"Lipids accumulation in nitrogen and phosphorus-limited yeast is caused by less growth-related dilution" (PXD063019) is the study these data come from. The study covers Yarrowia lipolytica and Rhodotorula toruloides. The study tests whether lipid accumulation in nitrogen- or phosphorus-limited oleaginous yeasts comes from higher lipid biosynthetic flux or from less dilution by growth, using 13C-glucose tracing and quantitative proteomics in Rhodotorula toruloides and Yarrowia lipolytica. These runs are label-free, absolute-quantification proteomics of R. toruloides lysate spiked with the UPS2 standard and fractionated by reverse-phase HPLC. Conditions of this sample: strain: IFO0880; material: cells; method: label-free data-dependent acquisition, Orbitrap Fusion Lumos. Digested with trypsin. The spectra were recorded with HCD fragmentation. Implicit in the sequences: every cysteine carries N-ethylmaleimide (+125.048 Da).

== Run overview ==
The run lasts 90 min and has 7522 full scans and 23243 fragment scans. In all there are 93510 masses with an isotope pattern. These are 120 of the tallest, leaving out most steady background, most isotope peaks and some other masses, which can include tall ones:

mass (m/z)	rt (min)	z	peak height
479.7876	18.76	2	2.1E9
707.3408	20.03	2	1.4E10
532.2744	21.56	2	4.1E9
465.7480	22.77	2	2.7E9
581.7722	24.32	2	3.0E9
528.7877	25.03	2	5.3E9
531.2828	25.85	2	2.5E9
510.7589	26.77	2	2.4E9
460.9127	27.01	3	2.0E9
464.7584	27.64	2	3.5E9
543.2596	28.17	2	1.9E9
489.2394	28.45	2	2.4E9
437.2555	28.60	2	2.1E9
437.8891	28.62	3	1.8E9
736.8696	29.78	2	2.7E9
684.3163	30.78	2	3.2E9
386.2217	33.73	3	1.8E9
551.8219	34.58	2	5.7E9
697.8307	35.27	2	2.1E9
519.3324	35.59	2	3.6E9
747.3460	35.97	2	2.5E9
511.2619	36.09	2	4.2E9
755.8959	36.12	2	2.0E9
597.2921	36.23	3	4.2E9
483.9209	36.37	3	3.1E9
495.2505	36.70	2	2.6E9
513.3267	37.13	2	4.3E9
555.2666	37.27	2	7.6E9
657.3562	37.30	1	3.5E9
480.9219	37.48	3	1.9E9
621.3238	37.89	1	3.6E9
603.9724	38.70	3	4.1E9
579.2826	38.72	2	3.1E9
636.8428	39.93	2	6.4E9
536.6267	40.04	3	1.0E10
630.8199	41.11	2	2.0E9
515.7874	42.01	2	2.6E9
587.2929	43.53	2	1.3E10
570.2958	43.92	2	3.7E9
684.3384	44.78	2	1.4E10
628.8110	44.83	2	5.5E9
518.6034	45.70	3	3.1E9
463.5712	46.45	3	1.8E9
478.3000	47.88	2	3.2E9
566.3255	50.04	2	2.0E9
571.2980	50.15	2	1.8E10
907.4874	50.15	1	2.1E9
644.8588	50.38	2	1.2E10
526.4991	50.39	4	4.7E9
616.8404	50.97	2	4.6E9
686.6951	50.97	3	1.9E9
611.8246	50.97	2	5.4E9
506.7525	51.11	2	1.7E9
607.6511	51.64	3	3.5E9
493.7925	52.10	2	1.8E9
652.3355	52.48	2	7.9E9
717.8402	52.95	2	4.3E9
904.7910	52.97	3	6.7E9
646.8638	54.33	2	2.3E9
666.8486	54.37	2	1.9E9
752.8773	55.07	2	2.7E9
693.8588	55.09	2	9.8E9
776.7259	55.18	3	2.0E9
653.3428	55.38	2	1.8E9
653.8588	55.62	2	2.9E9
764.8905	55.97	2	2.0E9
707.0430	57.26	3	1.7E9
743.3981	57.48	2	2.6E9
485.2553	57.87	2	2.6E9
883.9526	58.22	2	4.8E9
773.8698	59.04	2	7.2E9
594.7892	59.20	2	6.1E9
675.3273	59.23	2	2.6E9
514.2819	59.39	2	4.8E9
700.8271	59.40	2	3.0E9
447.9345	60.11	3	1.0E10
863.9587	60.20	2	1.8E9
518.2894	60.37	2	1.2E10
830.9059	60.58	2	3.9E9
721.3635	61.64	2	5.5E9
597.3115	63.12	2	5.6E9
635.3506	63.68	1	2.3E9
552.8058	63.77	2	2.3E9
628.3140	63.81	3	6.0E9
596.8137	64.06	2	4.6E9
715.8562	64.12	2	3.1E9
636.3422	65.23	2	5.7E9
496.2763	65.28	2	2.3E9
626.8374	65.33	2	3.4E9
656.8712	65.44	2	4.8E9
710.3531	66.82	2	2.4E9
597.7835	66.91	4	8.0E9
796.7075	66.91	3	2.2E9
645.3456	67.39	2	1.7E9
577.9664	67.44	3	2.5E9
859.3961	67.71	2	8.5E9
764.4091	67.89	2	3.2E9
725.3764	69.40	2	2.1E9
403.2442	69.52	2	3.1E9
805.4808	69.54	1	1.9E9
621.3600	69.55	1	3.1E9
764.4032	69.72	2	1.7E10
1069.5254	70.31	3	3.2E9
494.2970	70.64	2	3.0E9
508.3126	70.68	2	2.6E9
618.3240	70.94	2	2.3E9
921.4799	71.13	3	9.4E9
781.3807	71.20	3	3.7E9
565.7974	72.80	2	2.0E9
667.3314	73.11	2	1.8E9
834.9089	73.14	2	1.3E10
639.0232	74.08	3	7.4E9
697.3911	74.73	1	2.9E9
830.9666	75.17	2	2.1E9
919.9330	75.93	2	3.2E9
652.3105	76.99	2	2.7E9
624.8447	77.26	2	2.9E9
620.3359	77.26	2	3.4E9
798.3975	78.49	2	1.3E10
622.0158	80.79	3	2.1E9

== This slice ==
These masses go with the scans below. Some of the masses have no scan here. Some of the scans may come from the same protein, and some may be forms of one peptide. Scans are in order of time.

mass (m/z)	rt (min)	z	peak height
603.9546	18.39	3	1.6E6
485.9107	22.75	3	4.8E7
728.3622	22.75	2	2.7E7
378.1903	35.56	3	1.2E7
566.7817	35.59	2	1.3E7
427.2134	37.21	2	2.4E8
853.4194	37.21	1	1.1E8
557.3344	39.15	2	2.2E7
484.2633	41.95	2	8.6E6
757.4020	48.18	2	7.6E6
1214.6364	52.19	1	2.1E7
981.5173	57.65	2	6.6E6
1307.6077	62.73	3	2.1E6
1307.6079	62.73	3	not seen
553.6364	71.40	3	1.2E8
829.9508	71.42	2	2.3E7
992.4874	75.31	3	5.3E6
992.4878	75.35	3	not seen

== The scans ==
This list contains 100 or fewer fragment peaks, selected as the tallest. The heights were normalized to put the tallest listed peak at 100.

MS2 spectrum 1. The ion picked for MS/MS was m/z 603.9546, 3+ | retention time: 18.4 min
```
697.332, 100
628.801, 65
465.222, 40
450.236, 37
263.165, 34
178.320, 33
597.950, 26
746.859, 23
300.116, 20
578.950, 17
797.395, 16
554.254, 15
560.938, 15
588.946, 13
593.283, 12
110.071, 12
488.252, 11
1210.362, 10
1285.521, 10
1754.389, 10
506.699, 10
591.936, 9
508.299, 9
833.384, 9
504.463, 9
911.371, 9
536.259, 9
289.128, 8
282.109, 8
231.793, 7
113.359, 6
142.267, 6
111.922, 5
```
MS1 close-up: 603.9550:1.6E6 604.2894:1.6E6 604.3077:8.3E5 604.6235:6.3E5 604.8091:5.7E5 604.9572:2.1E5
Match: [Acetyl]-SSTVHANGDASSEPPRR - 99%
From: BY PROTMAP: gi|472583341|gb|EMS20984.1| ribonuclease III [Rhodosporidium toruloides NP11] gi|647401870|emb|CDR48225.1| RHTO0S16e03950g1_1 [Rhodosporidium toruloides] (FGENESH: predicted gene_2.170, A0A0K3C9D9)
Matched peaks: immonium H at 110.07, y4++ at 263.17, b3-H2O at 300.12, y8++ at 450.24, y4-NH3 at 508.30, y10++ at 536.26, b5 at 554.25, y16+++ at 560.94, y11++ at 593.28, precursor-H2O+++ at 597.95, y12++ at 628.80, y13++ at 697.33, y14++ at 746.86, y15++ at 797.40, b9 at 911.37, b13 at 1285.52

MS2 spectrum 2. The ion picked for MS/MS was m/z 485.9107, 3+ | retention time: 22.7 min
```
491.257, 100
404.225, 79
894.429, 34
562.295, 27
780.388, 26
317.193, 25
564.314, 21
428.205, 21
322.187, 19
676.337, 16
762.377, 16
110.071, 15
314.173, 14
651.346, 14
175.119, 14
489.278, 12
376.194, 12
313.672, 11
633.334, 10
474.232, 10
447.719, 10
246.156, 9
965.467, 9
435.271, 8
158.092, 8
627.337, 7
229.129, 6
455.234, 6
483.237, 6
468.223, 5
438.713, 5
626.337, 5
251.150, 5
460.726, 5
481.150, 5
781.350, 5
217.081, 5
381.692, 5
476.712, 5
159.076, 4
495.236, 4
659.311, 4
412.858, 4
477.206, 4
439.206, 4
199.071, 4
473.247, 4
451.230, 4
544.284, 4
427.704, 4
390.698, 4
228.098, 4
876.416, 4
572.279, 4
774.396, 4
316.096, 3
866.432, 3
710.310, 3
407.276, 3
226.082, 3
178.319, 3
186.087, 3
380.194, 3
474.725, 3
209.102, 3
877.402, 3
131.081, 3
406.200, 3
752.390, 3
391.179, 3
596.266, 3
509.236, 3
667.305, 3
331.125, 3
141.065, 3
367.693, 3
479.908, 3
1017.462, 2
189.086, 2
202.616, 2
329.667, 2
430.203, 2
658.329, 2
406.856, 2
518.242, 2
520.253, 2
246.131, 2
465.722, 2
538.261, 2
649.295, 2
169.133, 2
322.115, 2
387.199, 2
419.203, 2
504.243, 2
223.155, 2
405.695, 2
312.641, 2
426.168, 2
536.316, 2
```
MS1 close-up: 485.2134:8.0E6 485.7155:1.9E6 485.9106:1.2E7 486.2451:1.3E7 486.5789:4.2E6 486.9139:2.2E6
Match: LAHLESENASSAAR - 99%
From: Proteophosphoglycan ppg4 (FGENESH: predicted gene_12.99, A0A0K3CM82)
Matched peaks: immonium H at 110.07, AS-CO internal at 131.08, AS-H2O internal at 141.07, y1-NH3 at 158.09, AS internal at 159.08, y1 at 175.12, NA internal at 186.09, ES-CO internal at 189.09, ES-H2O internal at 199.07, y4++ at 202.62, AH internal at 209.10, ES internal at 217.08, HL-CO internal at 223.16, y2-NH3 at 229.13, y5++ at 246.13, y2 at 246.16, HL internal at 251.15, y3 at 317.19, b3 at 322.19, y7-H2O++ at 329.67, SEN internal at 331.13, HLE internal at 380.19, b7-H2O++ at 381.69, y4-NH3 at 387.20, b7++ at 390.70, y4 at 404.23, a4 at 407.28, b4 at 435.27, b8-H2O++ at 438.71, b8-NH3++ at 439.21, b8++ at 447.72, AHLE internal at 451.23, y5-H2O at 473.25, y5-NH3 at 474.23, b9-NH3++ at 474.73, precursor-H2O+++ at 479.91, b9++ at 483.24, y5 at 491.26, b10-NH3++ at 518.24, a5 at 536.32, y6-H2O at 544.28, y6 at 562.30, b5 at 564.31, b6-H2O at 633.33, b6 at 651.35, y7-H2O at 658.33, y7-NH3 at 659.31, y7 at 676.34, a7 at 752.39, b7-H2O at 762.38, b7 at 780.39, a8 at 866.43, b8-H2O at 876.42, b8-NH3 at 877.40, b8 at 894.43, b9 at 965.47

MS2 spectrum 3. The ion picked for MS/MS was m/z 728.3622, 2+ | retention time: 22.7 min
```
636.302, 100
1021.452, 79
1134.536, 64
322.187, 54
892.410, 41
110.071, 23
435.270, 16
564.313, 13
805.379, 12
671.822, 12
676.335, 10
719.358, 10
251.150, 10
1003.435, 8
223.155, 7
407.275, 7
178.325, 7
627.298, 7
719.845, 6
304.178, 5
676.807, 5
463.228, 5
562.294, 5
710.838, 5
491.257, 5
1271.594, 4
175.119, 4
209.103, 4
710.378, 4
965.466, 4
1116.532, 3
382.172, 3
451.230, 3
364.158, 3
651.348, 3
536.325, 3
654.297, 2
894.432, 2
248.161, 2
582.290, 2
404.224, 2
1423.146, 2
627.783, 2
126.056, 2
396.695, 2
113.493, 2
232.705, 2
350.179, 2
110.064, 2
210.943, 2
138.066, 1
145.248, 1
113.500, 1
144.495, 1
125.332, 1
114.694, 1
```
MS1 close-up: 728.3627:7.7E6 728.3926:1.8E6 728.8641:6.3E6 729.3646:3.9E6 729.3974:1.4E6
The same neutral mass as scan 2, at another charge and at about the same time. Shared peaks include that scan's b6, b8, b9, y1, y4, y5, y6 and y7.
Match: LAHLESENASSAAR - 99%
From: Proteophosphoglycan ppg4 (FGENESH: predicted gene_12.99, A0A0K3CM82)
Matched peaks: immonium H at 110.07, y1 at 175.12, AH internal at 209.10, HL-CO internal at 223.16, HL internal at 251.15, b3-H2O at 304.18, b3 at 322.19, y4 at 404.22, a4 at 407.28, b4 at 435.27, AHLE internal at 451.23, y5 at 491.26, y6 at 562.29, b5 at 564.31, y12-H2O++ at 627.30, y12-NH3++ at 627.78, y12++ at 636.30, b6 at 651.35, y13++ at 671.82, y7 at 676.34, precursor-H2O++ at 719.36, precursor-NH3++ at 719.85, y8 at 805.38, y9 at 892.41, b8 at 894.43, b9 at 965.47, y10-H2O at 1003.44, y10 at 1021.45, y11-H2O at 1116.53, y11 at 1134.54, y12 at 1271.59

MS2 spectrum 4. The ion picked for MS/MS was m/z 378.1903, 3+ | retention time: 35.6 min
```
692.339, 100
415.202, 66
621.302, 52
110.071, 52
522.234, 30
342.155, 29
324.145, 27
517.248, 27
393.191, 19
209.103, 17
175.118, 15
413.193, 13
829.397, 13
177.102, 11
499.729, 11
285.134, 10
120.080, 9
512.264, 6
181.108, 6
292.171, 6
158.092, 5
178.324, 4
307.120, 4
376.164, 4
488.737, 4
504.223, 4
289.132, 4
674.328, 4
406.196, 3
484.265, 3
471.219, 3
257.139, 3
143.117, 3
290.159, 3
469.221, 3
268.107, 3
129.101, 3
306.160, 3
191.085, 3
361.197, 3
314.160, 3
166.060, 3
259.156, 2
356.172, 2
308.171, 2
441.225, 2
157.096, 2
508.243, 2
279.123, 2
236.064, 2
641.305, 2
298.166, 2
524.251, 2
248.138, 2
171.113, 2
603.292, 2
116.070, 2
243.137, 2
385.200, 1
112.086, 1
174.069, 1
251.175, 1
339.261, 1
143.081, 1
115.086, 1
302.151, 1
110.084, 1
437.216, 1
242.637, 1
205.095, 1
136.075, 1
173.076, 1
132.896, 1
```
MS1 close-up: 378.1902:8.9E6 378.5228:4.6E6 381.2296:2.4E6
Match: VGFHAVESMR - 99%
From: HIT-like domain-containing protein (AAT19DRAFT_10224, A0A2T0A033)
Matched peaks: immonium H at 110.07, immonium R-NH3 at 112.09, immonium F at 120.08, a2 at 129.10, AV-CO internal at 143.12, b2 at 157.10, y1-NH3 at 158.09, AV internal at 171.11, y1 at 175.12, GF-CO internal at 177.10, HA-CO internal at 181.11, GF internal at 205.10, HA internal at 209.10, FH-CO internal at 257.14, FH internal at 285.13, y2-NH3 at 289.13, y5-H2O++ at 302.15, y2 at 306.16, HAV internal at 308.17, GFH internal at 342.16, FHA internal at 356.17, y3-NH3 at 376.16, y3 at 393.19, y7-H2O++ at 406.20, GFHA internal at 413.19, y7++ at 415.20, HAVE internal at 437.22, b4 at 441.23, a5 at 484.27, y8++ at 488.74, y4-H2O at 504.22, y9-H2O++ at 508.24, b5 at 512.26, y9++ at 517.25, y4 at 522.23, y5-H2O at 603.29, y5 at 621.30, y6-H2O at 674.33, y6 at 692.34, y7 at 829.40

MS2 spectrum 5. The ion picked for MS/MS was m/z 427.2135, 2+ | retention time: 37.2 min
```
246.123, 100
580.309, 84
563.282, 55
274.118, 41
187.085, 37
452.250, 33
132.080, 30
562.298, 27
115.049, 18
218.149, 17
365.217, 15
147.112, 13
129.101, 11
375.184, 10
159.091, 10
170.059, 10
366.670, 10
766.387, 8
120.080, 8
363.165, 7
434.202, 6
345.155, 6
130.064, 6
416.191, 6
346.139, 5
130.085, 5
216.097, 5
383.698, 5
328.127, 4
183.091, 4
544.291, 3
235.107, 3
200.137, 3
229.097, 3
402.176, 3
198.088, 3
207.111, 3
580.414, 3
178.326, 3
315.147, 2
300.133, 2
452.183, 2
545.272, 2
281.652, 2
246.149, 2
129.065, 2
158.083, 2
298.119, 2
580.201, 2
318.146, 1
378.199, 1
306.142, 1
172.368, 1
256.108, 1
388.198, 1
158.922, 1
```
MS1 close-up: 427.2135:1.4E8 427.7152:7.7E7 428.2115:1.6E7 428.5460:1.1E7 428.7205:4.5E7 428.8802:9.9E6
Match: SWQSFAK - 99%
From: BY PROTMAP: gi|342319356|gb|EGU11305.1| polyketide synthase [Rhodotorula glutinis ATCC 204091] (FGENESH: predicted gene_1.270, A0A0K3C4A0)
Matched peaks: immonium F at 120.08, y1-H2O at 129.10, y1-NH3 at 130.09, y1 at 147.11, immonium W at 159.09, QS-H2O internal at 198.09, y2-H2O at 200.14, SF-CO internal at 207.11, QS internal at 216.10, y2 at 218.15, SF internal at 235.11, a2 at 246.12, b2-H2O at 256.11, b2 at 274.12, y5-H2O++ at 281.65, SFA internal at 306.14, WQ internal at 315.15, QSF-H2O internal at 345.16, QSF internal at 363.17, y3 at 365.22, y6-NH3++ at 375.18, y6++ at 383.70, b3 at 402.18, QSFA internal at 434.20, y4 at 452.25, y5-H2O at 562.30, y5-NH3 at 563.28, y5 at 580.31, y6 at 766.39

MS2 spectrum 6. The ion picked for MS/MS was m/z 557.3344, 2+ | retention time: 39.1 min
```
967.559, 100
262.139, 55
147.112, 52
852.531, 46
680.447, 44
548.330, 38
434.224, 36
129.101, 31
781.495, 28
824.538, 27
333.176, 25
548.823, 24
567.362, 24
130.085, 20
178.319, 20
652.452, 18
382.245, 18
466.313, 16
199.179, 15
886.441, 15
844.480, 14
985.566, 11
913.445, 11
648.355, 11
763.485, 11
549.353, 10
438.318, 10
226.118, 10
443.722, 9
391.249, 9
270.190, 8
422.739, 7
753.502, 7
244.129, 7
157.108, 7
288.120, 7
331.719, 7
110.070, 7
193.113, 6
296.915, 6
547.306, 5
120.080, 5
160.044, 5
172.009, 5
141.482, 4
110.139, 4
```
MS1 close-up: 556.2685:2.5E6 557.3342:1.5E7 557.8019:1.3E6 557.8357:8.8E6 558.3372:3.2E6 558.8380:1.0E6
Match: RLPVTITADK - 99%
From: alpha,alpha-trehalose-phosphate synthase (UDP-forming) (AAT19DRAFT_11389, A0A2S9ZWM2)
Matched peaks: y1-H2O at 129.10, y1-NH3 at 130.09, y1 at 147.11, y2-H2O at 244.13, y2 at 262.14, b2 at 270.19, TAD internal at 288.12, b6-H2O++ at 331.72, y3 at 333.18, b7-H2O++ at 382.25, b7++ at 391.25, y8++ at 422.74, y4 at 434.22, a4 at 438.32, b4 at 466.31, y5 at 547.31, precursor-H2O++ at 548.33, precursor-NH3++ at 548.82, b5-H2O at 549.35, b5 at 567.36, y6 at 648.36, a6 at 652.45, b6 at 680.45, a7 at 753.50, b7-H2O at 763.49, b7 at 781.50, a8 at 824.54, y8 at 844.48, b8 at 852.53, b9 at 967.56

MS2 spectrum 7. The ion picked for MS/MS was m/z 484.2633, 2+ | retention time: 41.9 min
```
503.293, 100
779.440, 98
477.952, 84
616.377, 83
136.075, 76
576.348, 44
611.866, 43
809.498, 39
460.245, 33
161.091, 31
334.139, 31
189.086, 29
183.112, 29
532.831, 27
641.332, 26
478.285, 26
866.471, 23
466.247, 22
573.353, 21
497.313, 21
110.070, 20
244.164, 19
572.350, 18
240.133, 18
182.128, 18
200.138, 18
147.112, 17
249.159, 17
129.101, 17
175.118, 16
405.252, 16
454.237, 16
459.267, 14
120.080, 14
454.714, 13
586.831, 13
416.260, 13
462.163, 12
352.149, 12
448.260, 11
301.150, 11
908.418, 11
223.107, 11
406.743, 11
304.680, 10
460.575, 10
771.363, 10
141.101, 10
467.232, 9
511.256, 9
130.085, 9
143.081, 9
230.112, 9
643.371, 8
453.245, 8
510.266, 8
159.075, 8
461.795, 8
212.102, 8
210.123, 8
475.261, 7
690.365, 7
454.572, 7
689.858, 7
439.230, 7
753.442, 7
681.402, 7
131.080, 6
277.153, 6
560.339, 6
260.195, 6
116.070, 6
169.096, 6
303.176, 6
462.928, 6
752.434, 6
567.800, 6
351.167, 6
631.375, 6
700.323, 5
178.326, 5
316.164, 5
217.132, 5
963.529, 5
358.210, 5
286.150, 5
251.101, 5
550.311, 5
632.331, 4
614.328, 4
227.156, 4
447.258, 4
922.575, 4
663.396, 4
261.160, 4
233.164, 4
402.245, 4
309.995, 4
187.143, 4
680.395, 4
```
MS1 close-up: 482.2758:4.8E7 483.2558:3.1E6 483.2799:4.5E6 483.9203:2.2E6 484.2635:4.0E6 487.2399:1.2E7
Match: TSYLSLQR - 99%
From: ATP-dependent DNA helicase (FGENESH: predicted gene_1.102, A0A0K3CAR9)
Matched peaks: immonium Y at 136.08, a2 at 161.09, y1 at 175.12, b2 at 189.09, y2-NH3 at 286.15, y2 at 303.18, b3-H2O at 334.14, b3 at 352.15, y3 at 416.26, precursor-H2O++ at 475.26, y4 at 503.29, y5 at 616.38, y6 at 779.44, y7 at 866.47

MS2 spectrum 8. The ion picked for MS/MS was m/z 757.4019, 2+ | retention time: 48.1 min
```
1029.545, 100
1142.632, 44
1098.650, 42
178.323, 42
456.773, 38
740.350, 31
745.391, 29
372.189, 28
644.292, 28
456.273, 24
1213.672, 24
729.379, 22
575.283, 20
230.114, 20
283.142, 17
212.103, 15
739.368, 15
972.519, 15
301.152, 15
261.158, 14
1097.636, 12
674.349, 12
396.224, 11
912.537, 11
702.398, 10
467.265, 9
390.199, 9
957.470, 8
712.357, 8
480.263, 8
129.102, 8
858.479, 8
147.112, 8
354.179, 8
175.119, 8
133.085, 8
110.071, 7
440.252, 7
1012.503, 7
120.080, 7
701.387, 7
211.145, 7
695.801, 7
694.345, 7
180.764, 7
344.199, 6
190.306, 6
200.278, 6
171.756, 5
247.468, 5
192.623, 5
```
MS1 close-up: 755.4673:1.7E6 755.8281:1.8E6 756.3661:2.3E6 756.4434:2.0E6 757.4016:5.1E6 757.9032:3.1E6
Match: AASAALGNLAVNAENK - 99%
From: Vacuolar protein 8 (RHTO0S_33e00584g, A0A061BIJ2)
Matched peaks: y1-H2O at 129.10, y1 at 147.11, b3-H2O at 212.10, b3 at 230.11, y2 at 261.16, b4-H2O at 283.14, b4 at 301.15, b5-H2O at 354.18, b5 at 372.19, y3 at 390.20, b6-H2O at 467.27, y5 at 575.28, y6 at 674.35, y7 at 745.39, y8 at 858.48, y9 at 972.52, y10-NH3 at 1012.50, y10 at 1029.55, y11 at 1142.63, y12 at 1213.67

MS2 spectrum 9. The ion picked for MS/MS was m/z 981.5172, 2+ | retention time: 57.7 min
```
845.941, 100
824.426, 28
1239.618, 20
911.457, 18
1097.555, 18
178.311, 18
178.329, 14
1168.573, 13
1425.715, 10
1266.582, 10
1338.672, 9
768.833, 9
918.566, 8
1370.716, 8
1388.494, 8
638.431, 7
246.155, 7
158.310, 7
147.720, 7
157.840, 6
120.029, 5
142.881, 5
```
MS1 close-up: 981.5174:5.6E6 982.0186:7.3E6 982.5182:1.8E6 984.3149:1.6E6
Match: SLAPPASVAASVSPPPTADAR - 90%
From: Proteophosphoglycan ppg4 (AAT19DRAFT_14366, A0A2T0ABF4)
Matched peaks: y2 at 246.16, y8 at 824.43, y18++ at 845.94, y9 at 911.46, y11 at 1097.56, y12 at 1168.57, y13 at 1239.62, y15 at 1425.72

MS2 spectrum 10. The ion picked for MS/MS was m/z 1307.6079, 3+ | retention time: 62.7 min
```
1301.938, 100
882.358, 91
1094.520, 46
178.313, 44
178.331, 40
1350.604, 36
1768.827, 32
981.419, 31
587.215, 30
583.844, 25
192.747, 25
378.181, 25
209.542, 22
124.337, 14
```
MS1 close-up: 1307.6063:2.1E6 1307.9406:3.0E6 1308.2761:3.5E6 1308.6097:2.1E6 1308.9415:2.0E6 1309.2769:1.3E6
Match: QQQPTMANILNHQDSYSVSATQQQQLVGDEEYNR - 60%
From: RHTO0S17e02454g1_1 (RHTO0S_17e02454g, A0A061BG88), if the peptide is right
Matched peaks: y7 at 882.36, y8 at 981.42, y9 at 1094.52, precursor-NH3+++ at 1301.94, y11 at 1350.60, y31++ at 1768.83

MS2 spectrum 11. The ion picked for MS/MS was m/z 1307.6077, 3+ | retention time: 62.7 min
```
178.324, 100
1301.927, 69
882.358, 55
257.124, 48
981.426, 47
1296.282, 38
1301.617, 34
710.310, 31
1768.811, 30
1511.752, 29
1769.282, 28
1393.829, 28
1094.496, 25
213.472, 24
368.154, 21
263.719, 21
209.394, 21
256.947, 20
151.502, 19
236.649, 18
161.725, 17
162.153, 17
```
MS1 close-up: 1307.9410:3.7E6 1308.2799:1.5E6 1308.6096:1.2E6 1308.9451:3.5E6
Match: QQQPTMANILNHQDSYSVSATQQQQLVGDEEYNR - 60%
From: RHTO0S17e02454g1_1 (RHTO0S_17e02454g, A0A061BG88), if the peptide is right
Matched peaks: b2 at 257.12, b3-NH3 at 368.15, y5 at 710.31, y7 at 882.36, y8 at 981.43, y9 at 1094.50, precursor-H2O+++ at 1301.62, precursor-NH3+++ at 1301.93, y31++ at 1768.81

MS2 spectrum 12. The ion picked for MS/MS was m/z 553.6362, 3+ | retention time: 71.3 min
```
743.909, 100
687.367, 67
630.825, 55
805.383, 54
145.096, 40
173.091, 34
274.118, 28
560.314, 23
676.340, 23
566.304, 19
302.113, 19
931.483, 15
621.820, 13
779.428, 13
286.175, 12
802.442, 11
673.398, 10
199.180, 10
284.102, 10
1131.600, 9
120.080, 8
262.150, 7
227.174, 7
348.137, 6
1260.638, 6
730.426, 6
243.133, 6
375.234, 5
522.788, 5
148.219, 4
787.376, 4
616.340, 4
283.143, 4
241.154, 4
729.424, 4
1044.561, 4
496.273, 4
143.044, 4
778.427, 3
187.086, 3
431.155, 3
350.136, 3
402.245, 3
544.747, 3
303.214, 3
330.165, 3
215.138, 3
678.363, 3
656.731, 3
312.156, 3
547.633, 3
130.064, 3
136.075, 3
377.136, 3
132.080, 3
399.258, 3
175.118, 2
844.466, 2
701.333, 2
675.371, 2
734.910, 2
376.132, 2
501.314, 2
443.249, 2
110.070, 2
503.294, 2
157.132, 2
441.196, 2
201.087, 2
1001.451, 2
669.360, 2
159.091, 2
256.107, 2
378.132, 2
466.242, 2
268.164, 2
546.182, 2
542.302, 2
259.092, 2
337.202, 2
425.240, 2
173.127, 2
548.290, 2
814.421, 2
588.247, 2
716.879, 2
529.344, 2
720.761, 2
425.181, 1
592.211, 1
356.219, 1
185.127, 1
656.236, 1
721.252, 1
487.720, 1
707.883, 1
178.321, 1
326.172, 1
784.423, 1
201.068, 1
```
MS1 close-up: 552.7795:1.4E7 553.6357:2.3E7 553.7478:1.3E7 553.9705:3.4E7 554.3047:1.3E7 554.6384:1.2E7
Match: TALLESLEEIGAERK - 99%
From: Kinetochore protein SPC25 (RHTO0S_10e03708g, A0A061B644)
Matched peaks: a2 at 145.10, AL-CO internal at 157.13, b2 at 173.09, AL internal at 185.13, LL-CO internal at 199.18, AE internal at 201.09, LE-CO internal at 215.14, LL internal at 227.17, LE internal at 243.13, EE internal at 259.09, b3-H2O at 268.16, b3 at 286.18, y2 at 303.21, LES-H2O internal at 312.16, LES internal at 330.17, y6++ at 337.20, LLE internal at 356.22, b4 at 399.26, LLES internal at 443.25, y8++ at 466.24, y13+++ at 496.27, y4 at 503.29, y9++ at 522.79, y5-H2O at 542.30, precursor-H2O+++ at 547.63, y5 at 560.31, y10++ at 566.30, y11-H2O++ at 621.82, y11++ at 630.83, y6 at 673.40, y12-H2O++ at 678.36, y12++ at 687.37, y13-H2O++ at 734.91, y13++ at 743.91, y14++ at 779.43, y7-H2O at 784.42, y7 at 802.44, y8 at 931.48, y9 at 1044.56, y10 at 1131.60, y11 at 1260.64
Probably mixed in: CFLDVGVAR, 2+, precursor 552.78. Ions: y1 at 175.12, b2 at 376.13, y4 at 402.25, y5 at 501.31, y6 at 616.34, y7 at 729.42

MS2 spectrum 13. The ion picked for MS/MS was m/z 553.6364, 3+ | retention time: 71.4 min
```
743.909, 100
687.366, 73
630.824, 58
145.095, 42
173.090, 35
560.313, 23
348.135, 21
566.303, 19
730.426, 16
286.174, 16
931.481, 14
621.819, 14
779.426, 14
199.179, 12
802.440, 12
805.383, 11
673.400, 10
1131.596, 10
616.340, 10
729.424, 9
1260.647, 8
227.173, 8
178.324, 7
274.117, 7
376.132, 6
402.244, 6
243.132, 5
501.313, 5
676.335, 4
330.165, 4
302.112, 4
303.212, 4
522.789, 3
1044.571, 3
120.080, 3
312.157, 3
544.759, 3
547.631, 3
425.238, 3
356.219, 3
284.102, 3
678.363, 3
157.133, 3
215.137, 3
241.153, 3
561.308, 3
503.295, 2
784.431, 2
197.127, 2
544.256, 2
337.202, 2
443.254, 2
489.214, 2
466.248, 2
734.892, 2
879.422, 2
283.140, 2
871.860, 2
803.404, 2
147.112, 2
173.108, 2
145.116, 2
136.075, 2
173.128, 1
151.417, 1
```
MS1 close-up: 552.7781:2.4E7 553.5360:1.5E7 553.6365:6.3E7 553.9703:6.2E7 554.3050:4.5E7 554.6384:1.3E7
The same precursor as scan 12 and at about the same time. The peaks in common include scan 12's y9++, y10, y10++, y11, y11++, y12++, y13++ and y14++.
Match: TALLESLEEIGAERK - 99%
From: Kinetochore protein SPC25 (RHTO0S_10e03708g, A0A061B644)
Matched peaks: a2 at 145.10, y1 at 147.11, b2 at 173.09, LL-CO internal at 199.18, LE-CO internal at 215.14, LL internal at 227.17, LE internal at 243.13, b3 at 286.17, y2 at 303.21, LES-H2O internal at 312.16, LES internal at 330.17, y6++ at 337.20, LLE internal at 356.22, y8++ at 466.25, y4 at 503.30, y9++ at 522.79, precursor-H2O+++ at 547.63, y5 at 560.31, y10++ at 566.30, y11-H2O++ at 621.82, y11++ at 630.82, y6 at 673.40, y12-H2O++ at 678.36, y12++ at 687.37, y13-H2O++ at 734.89, y13++ at 743.91, y14++ at 779.43, y7-H2O at 784.43, y7 at 802.44, y8 at 931.48, y9 at 1044.57, y10 at 1131.60, y11 at 1260.65
Probably mixed in: CFLDVGVAR, 2+, precursor 552.78. Ions: b2 at 376.13, y4 at 402.24, b3 at 489.21, y5 at 501.31, y6 at 616.34, y7 at 729.42

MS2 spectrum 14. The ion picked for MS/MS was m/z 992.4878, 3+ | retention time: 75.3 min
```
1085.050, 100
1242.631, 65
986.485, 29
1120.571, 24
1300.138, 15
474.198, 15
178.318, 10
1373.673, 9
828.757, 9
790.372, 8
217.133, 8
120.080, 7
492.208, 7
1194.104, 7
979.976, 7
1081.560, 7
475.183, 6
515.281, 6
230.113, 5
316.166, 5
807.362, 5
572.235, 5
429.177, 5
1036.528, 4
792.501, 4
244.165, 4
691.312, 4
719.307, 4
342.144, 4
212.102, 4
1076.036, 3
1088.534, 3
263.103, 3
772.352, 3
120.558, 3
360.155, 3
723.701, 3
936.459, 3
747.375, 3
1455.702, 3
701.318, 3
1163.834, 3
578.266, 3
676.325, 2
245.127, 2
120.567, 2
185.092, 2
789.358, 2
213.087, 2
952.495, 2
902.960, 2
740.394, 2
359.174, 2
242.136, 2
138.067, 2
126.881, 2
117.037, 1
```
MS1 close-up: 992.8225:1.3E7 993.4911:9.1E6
Match: QTFDPFAPLSSSTSTNGRPPFPQPSSPK - 90%
From: BY PROTMAP: gi|472583341|gb|EMS20984.1| ribonuclease III [Rhodosporidium toruloides NP11] gi|647401870|emb|CDR48225.1| RHTO0S16e03950g1_1 [Rhodosporidium toruloides] (FGENESH: predicted gene_2.170, A0A0K3C9D9)
Matched peaks: immonium F at 120.08, PS internal at 185.09, b2-H2O at 212.10, b2-NH3 at 213.09, PF-CO internal at 217.13, b2 at 230.11, y2 at 244.17, PF internal at 245.13, FD internal at 263.10, PFA internal at 316.17, b3-H2O at 359.17, b3-NH3 at 360.16, b4-H2O at 474.20, b4-NH3 at 475.18, b4 at 492.21, y5 at 515.28, b5-NH3 at 572.24, b6-NH3 at 719.31, y7 at 740.39, b7-H2O at 789.36, b7 at 807.36, y18++ at 936.46, y19++ at 979.98, precursor-H2O+++ at 986.49, y20++ at 1036.53, y21-H2O++ at 1076.04, y10 at 1081.56, y21++ at 1085.05, y22++ at 1120.57, y23++ at 1194.10, y24++ at 1242.63, y25++ at 1300.14, y26++ at 1373.67

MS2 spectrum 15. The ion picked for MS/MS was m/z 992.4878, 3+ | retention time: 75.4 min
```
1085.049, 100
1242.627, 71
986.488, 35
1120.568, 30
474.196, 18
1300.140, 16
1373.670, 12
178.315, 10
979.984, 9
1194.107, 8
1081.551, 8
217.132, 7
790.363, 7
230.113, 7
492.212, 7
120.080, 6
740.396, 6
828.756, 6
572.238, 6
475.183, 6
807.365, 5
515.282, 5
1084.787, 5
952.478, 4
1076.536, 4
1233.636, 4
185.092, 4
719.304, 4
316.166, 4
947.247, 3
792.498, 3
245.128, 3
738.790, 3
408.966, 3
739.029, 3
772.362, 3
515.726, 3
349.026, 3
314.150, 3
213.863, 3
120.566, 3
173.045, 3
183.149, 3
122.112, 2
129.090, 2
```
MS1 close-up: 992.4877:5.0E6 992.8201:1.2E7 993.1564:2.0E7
The same precursor as scan 14 and at about the same time. Shared peaks include scan 14's y7, y19++, y21++, y22++, y23++, y24++, y25++ and y26++.
Match: QTFDPFAPLSSSTSTNGRPPFPQPSSPK - 90%
From: BY PROTMAP: gi|472583341|gb|EMS20984.1| ribonuclease III [Rhodosporidium toruloides NP11] gi|647401870|emb|CDR48225.1| RHTO0S16e03950g1_1 [Rhodosporidium toruloides] (FGENESH: predicted gene_2.170, A0A0K3C9D9)
Matched peaks: immonium F at 120.08, PS internal at 185.09, PF-CO internal at 217.13, b2 at 230.11, PF internal at 245.13, PFA internal at 316.17, b4-H2O at 474.20, b4-NH3 at 475.18, b4 at 492.21, y5 at 515.28, b5-NH3 at 572.24, b6-NH3 at 719.30, y7 at 740.40, b7 at 807.37, y19++ at 979.98, precursor-H2O+++ at 986.49, y21-NH3++ at 1076.54, y21++ at 1085.05, y22++ at 1120.57, y23++ at 1194.11, y24++ at 1242.63, y25++ at 1300.14, y26++ at 1373.67

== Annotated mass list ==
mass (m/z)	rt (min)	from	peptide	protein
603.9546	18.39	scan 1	[Acetyl]-SSTVHANGDASSEPPRR	BY PROTMAP: gi|472583341|gb|EMS20984.1| ribonuclease III [Rhodosporidium toruloides NP11] gi|647401870|emb|CDR48225.1| RHTO0S16e03950g1_1 [Rhodosporidium toruloides] (A0A0K3C9D9)
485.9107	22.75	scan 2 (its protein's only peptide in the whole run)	LAHLESENASSAAR	Proteophosphoglycan ppg4 (A0A0K3CM82) (rests on one peptide)
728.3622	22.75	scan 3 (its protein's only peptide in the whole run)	LAHLESENASSAAR	Proteophosphoglycan ppg4 (A0A0K3CM82) (rests on one peptide)
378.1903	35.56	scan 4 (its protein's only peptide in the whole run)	VGFHAVESMR	HIT-like domain-containing protein (A0A2T0A033) (rests on one peptide)
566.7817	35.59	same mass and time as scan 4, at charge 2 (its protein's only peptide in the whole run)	VGFHAVESMR	HIT-like domain-containing protein (A0A2T0A033) (rests on one peptide)
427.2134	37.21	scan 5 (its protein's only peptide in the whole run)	SWQSFAK	BY PROTMAP: gi|342319356|gb|EGU11305.1| polyketide synthase [Rhodotorula glutinis ATCC 204091] (A0A0K3C4A0) (rests on one peptide)
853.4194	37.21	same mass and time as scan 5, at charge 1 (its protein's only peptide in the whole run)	SWQSFAK	BY PROTMAP: gi|342319356|gb|EGU11305.1| polyketide synthase [Rhodotorula glutinis ATCC 204091] (A0A0K3C4A0) (rests on one peptide)
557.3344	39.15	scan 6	RLPVTITADK	alpha,alpha-trehalose-phosphate synthase (UDP-forming) (A0A2S9ZWM2)
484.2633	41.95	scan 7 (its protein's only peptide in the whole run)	TSYLSLQR	ATP-dependent DNA helicase (A0A0K3CAR9) (rests on one peptide)
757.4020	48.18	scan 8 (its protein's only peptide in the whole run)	AASAALGNLAVNAENK	Vacuolar protein 8 (A0A061BIJ2) (rests on one peptide)
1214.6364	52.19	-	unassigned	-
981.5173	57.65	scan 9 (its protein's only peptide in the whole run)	SLAPPASVAASVSPPPTADAR	Proteophosphoglycan ppg4 (A0A2T0ABF4) (rests on one peptide)
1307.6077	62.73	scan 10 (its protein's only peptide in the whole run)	QQQPTMANILNHQDSYSVSATQQQQLVGDEEYNR (uncertain)	RHTO0S17e02454g1_1 (A0A061BG88), if the peptide is right (rests on one peptide)
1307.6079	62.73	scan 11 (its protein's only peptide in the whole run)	QQQPTMANILNHQDSYSVSATQQQQLVGDEEYNR (uncertain)	RHTO0S17e02454g1_1 (A0A061BG88), if the peptide is right (rests on one peptide)
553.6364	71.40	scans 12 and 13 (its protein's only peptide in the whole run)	TALLESLEEIGAERK	Kinetochore protein SPC25 (A0A061B644) (rests on one peptide)
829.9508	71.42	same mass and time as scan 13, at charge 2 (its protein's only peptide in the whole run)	TALLESLEEIGAERK	Kinetochore protein SPC25 (A0A061B644) (rests on one peptide)
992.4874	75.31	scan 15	QTFDPFAPLSSSTSTNGRPPFPQPSSPK	BY PROTMAP: gi|472583341|gb|EMS20984.1| ribonuclease III [Rhodosporidium toruloides NP11] gi|647401870|emb|CDR48225.1| RHTO0S16e03950g1_1 [Rhodosporidium toruloides] (A0A0K3C9D9)
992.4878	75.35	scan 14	QTFDPFAPLSSSTSTNGRPPFPQPSSPK	BY PROTMAP: gi|472583341|gb|EMS20984.1| ribonuclease III [Rhodosporidium toruloides NP11] gi|647401870|emb|CDR48225.1| RHTO0S16e03950g1_1 [Rhodosporidium toruloides] (A0A0K3C9D9)

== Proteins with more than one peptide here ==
- Scans 1, 14 and 15: 2 peptides of BY PROTMAP: gi|472583341|gb|EMS20984.1| ribonuclease III [Rhodosporidium toruloides NP11] gi|647401870|emb|CDR48225.1| RHTO0S16e03950g1_1 [Rhodosporidium toruloides] (FGENESH: predicted gene_2.170, A0A0K3C9D9). These scans cover residues 2-46 of its 540 residues.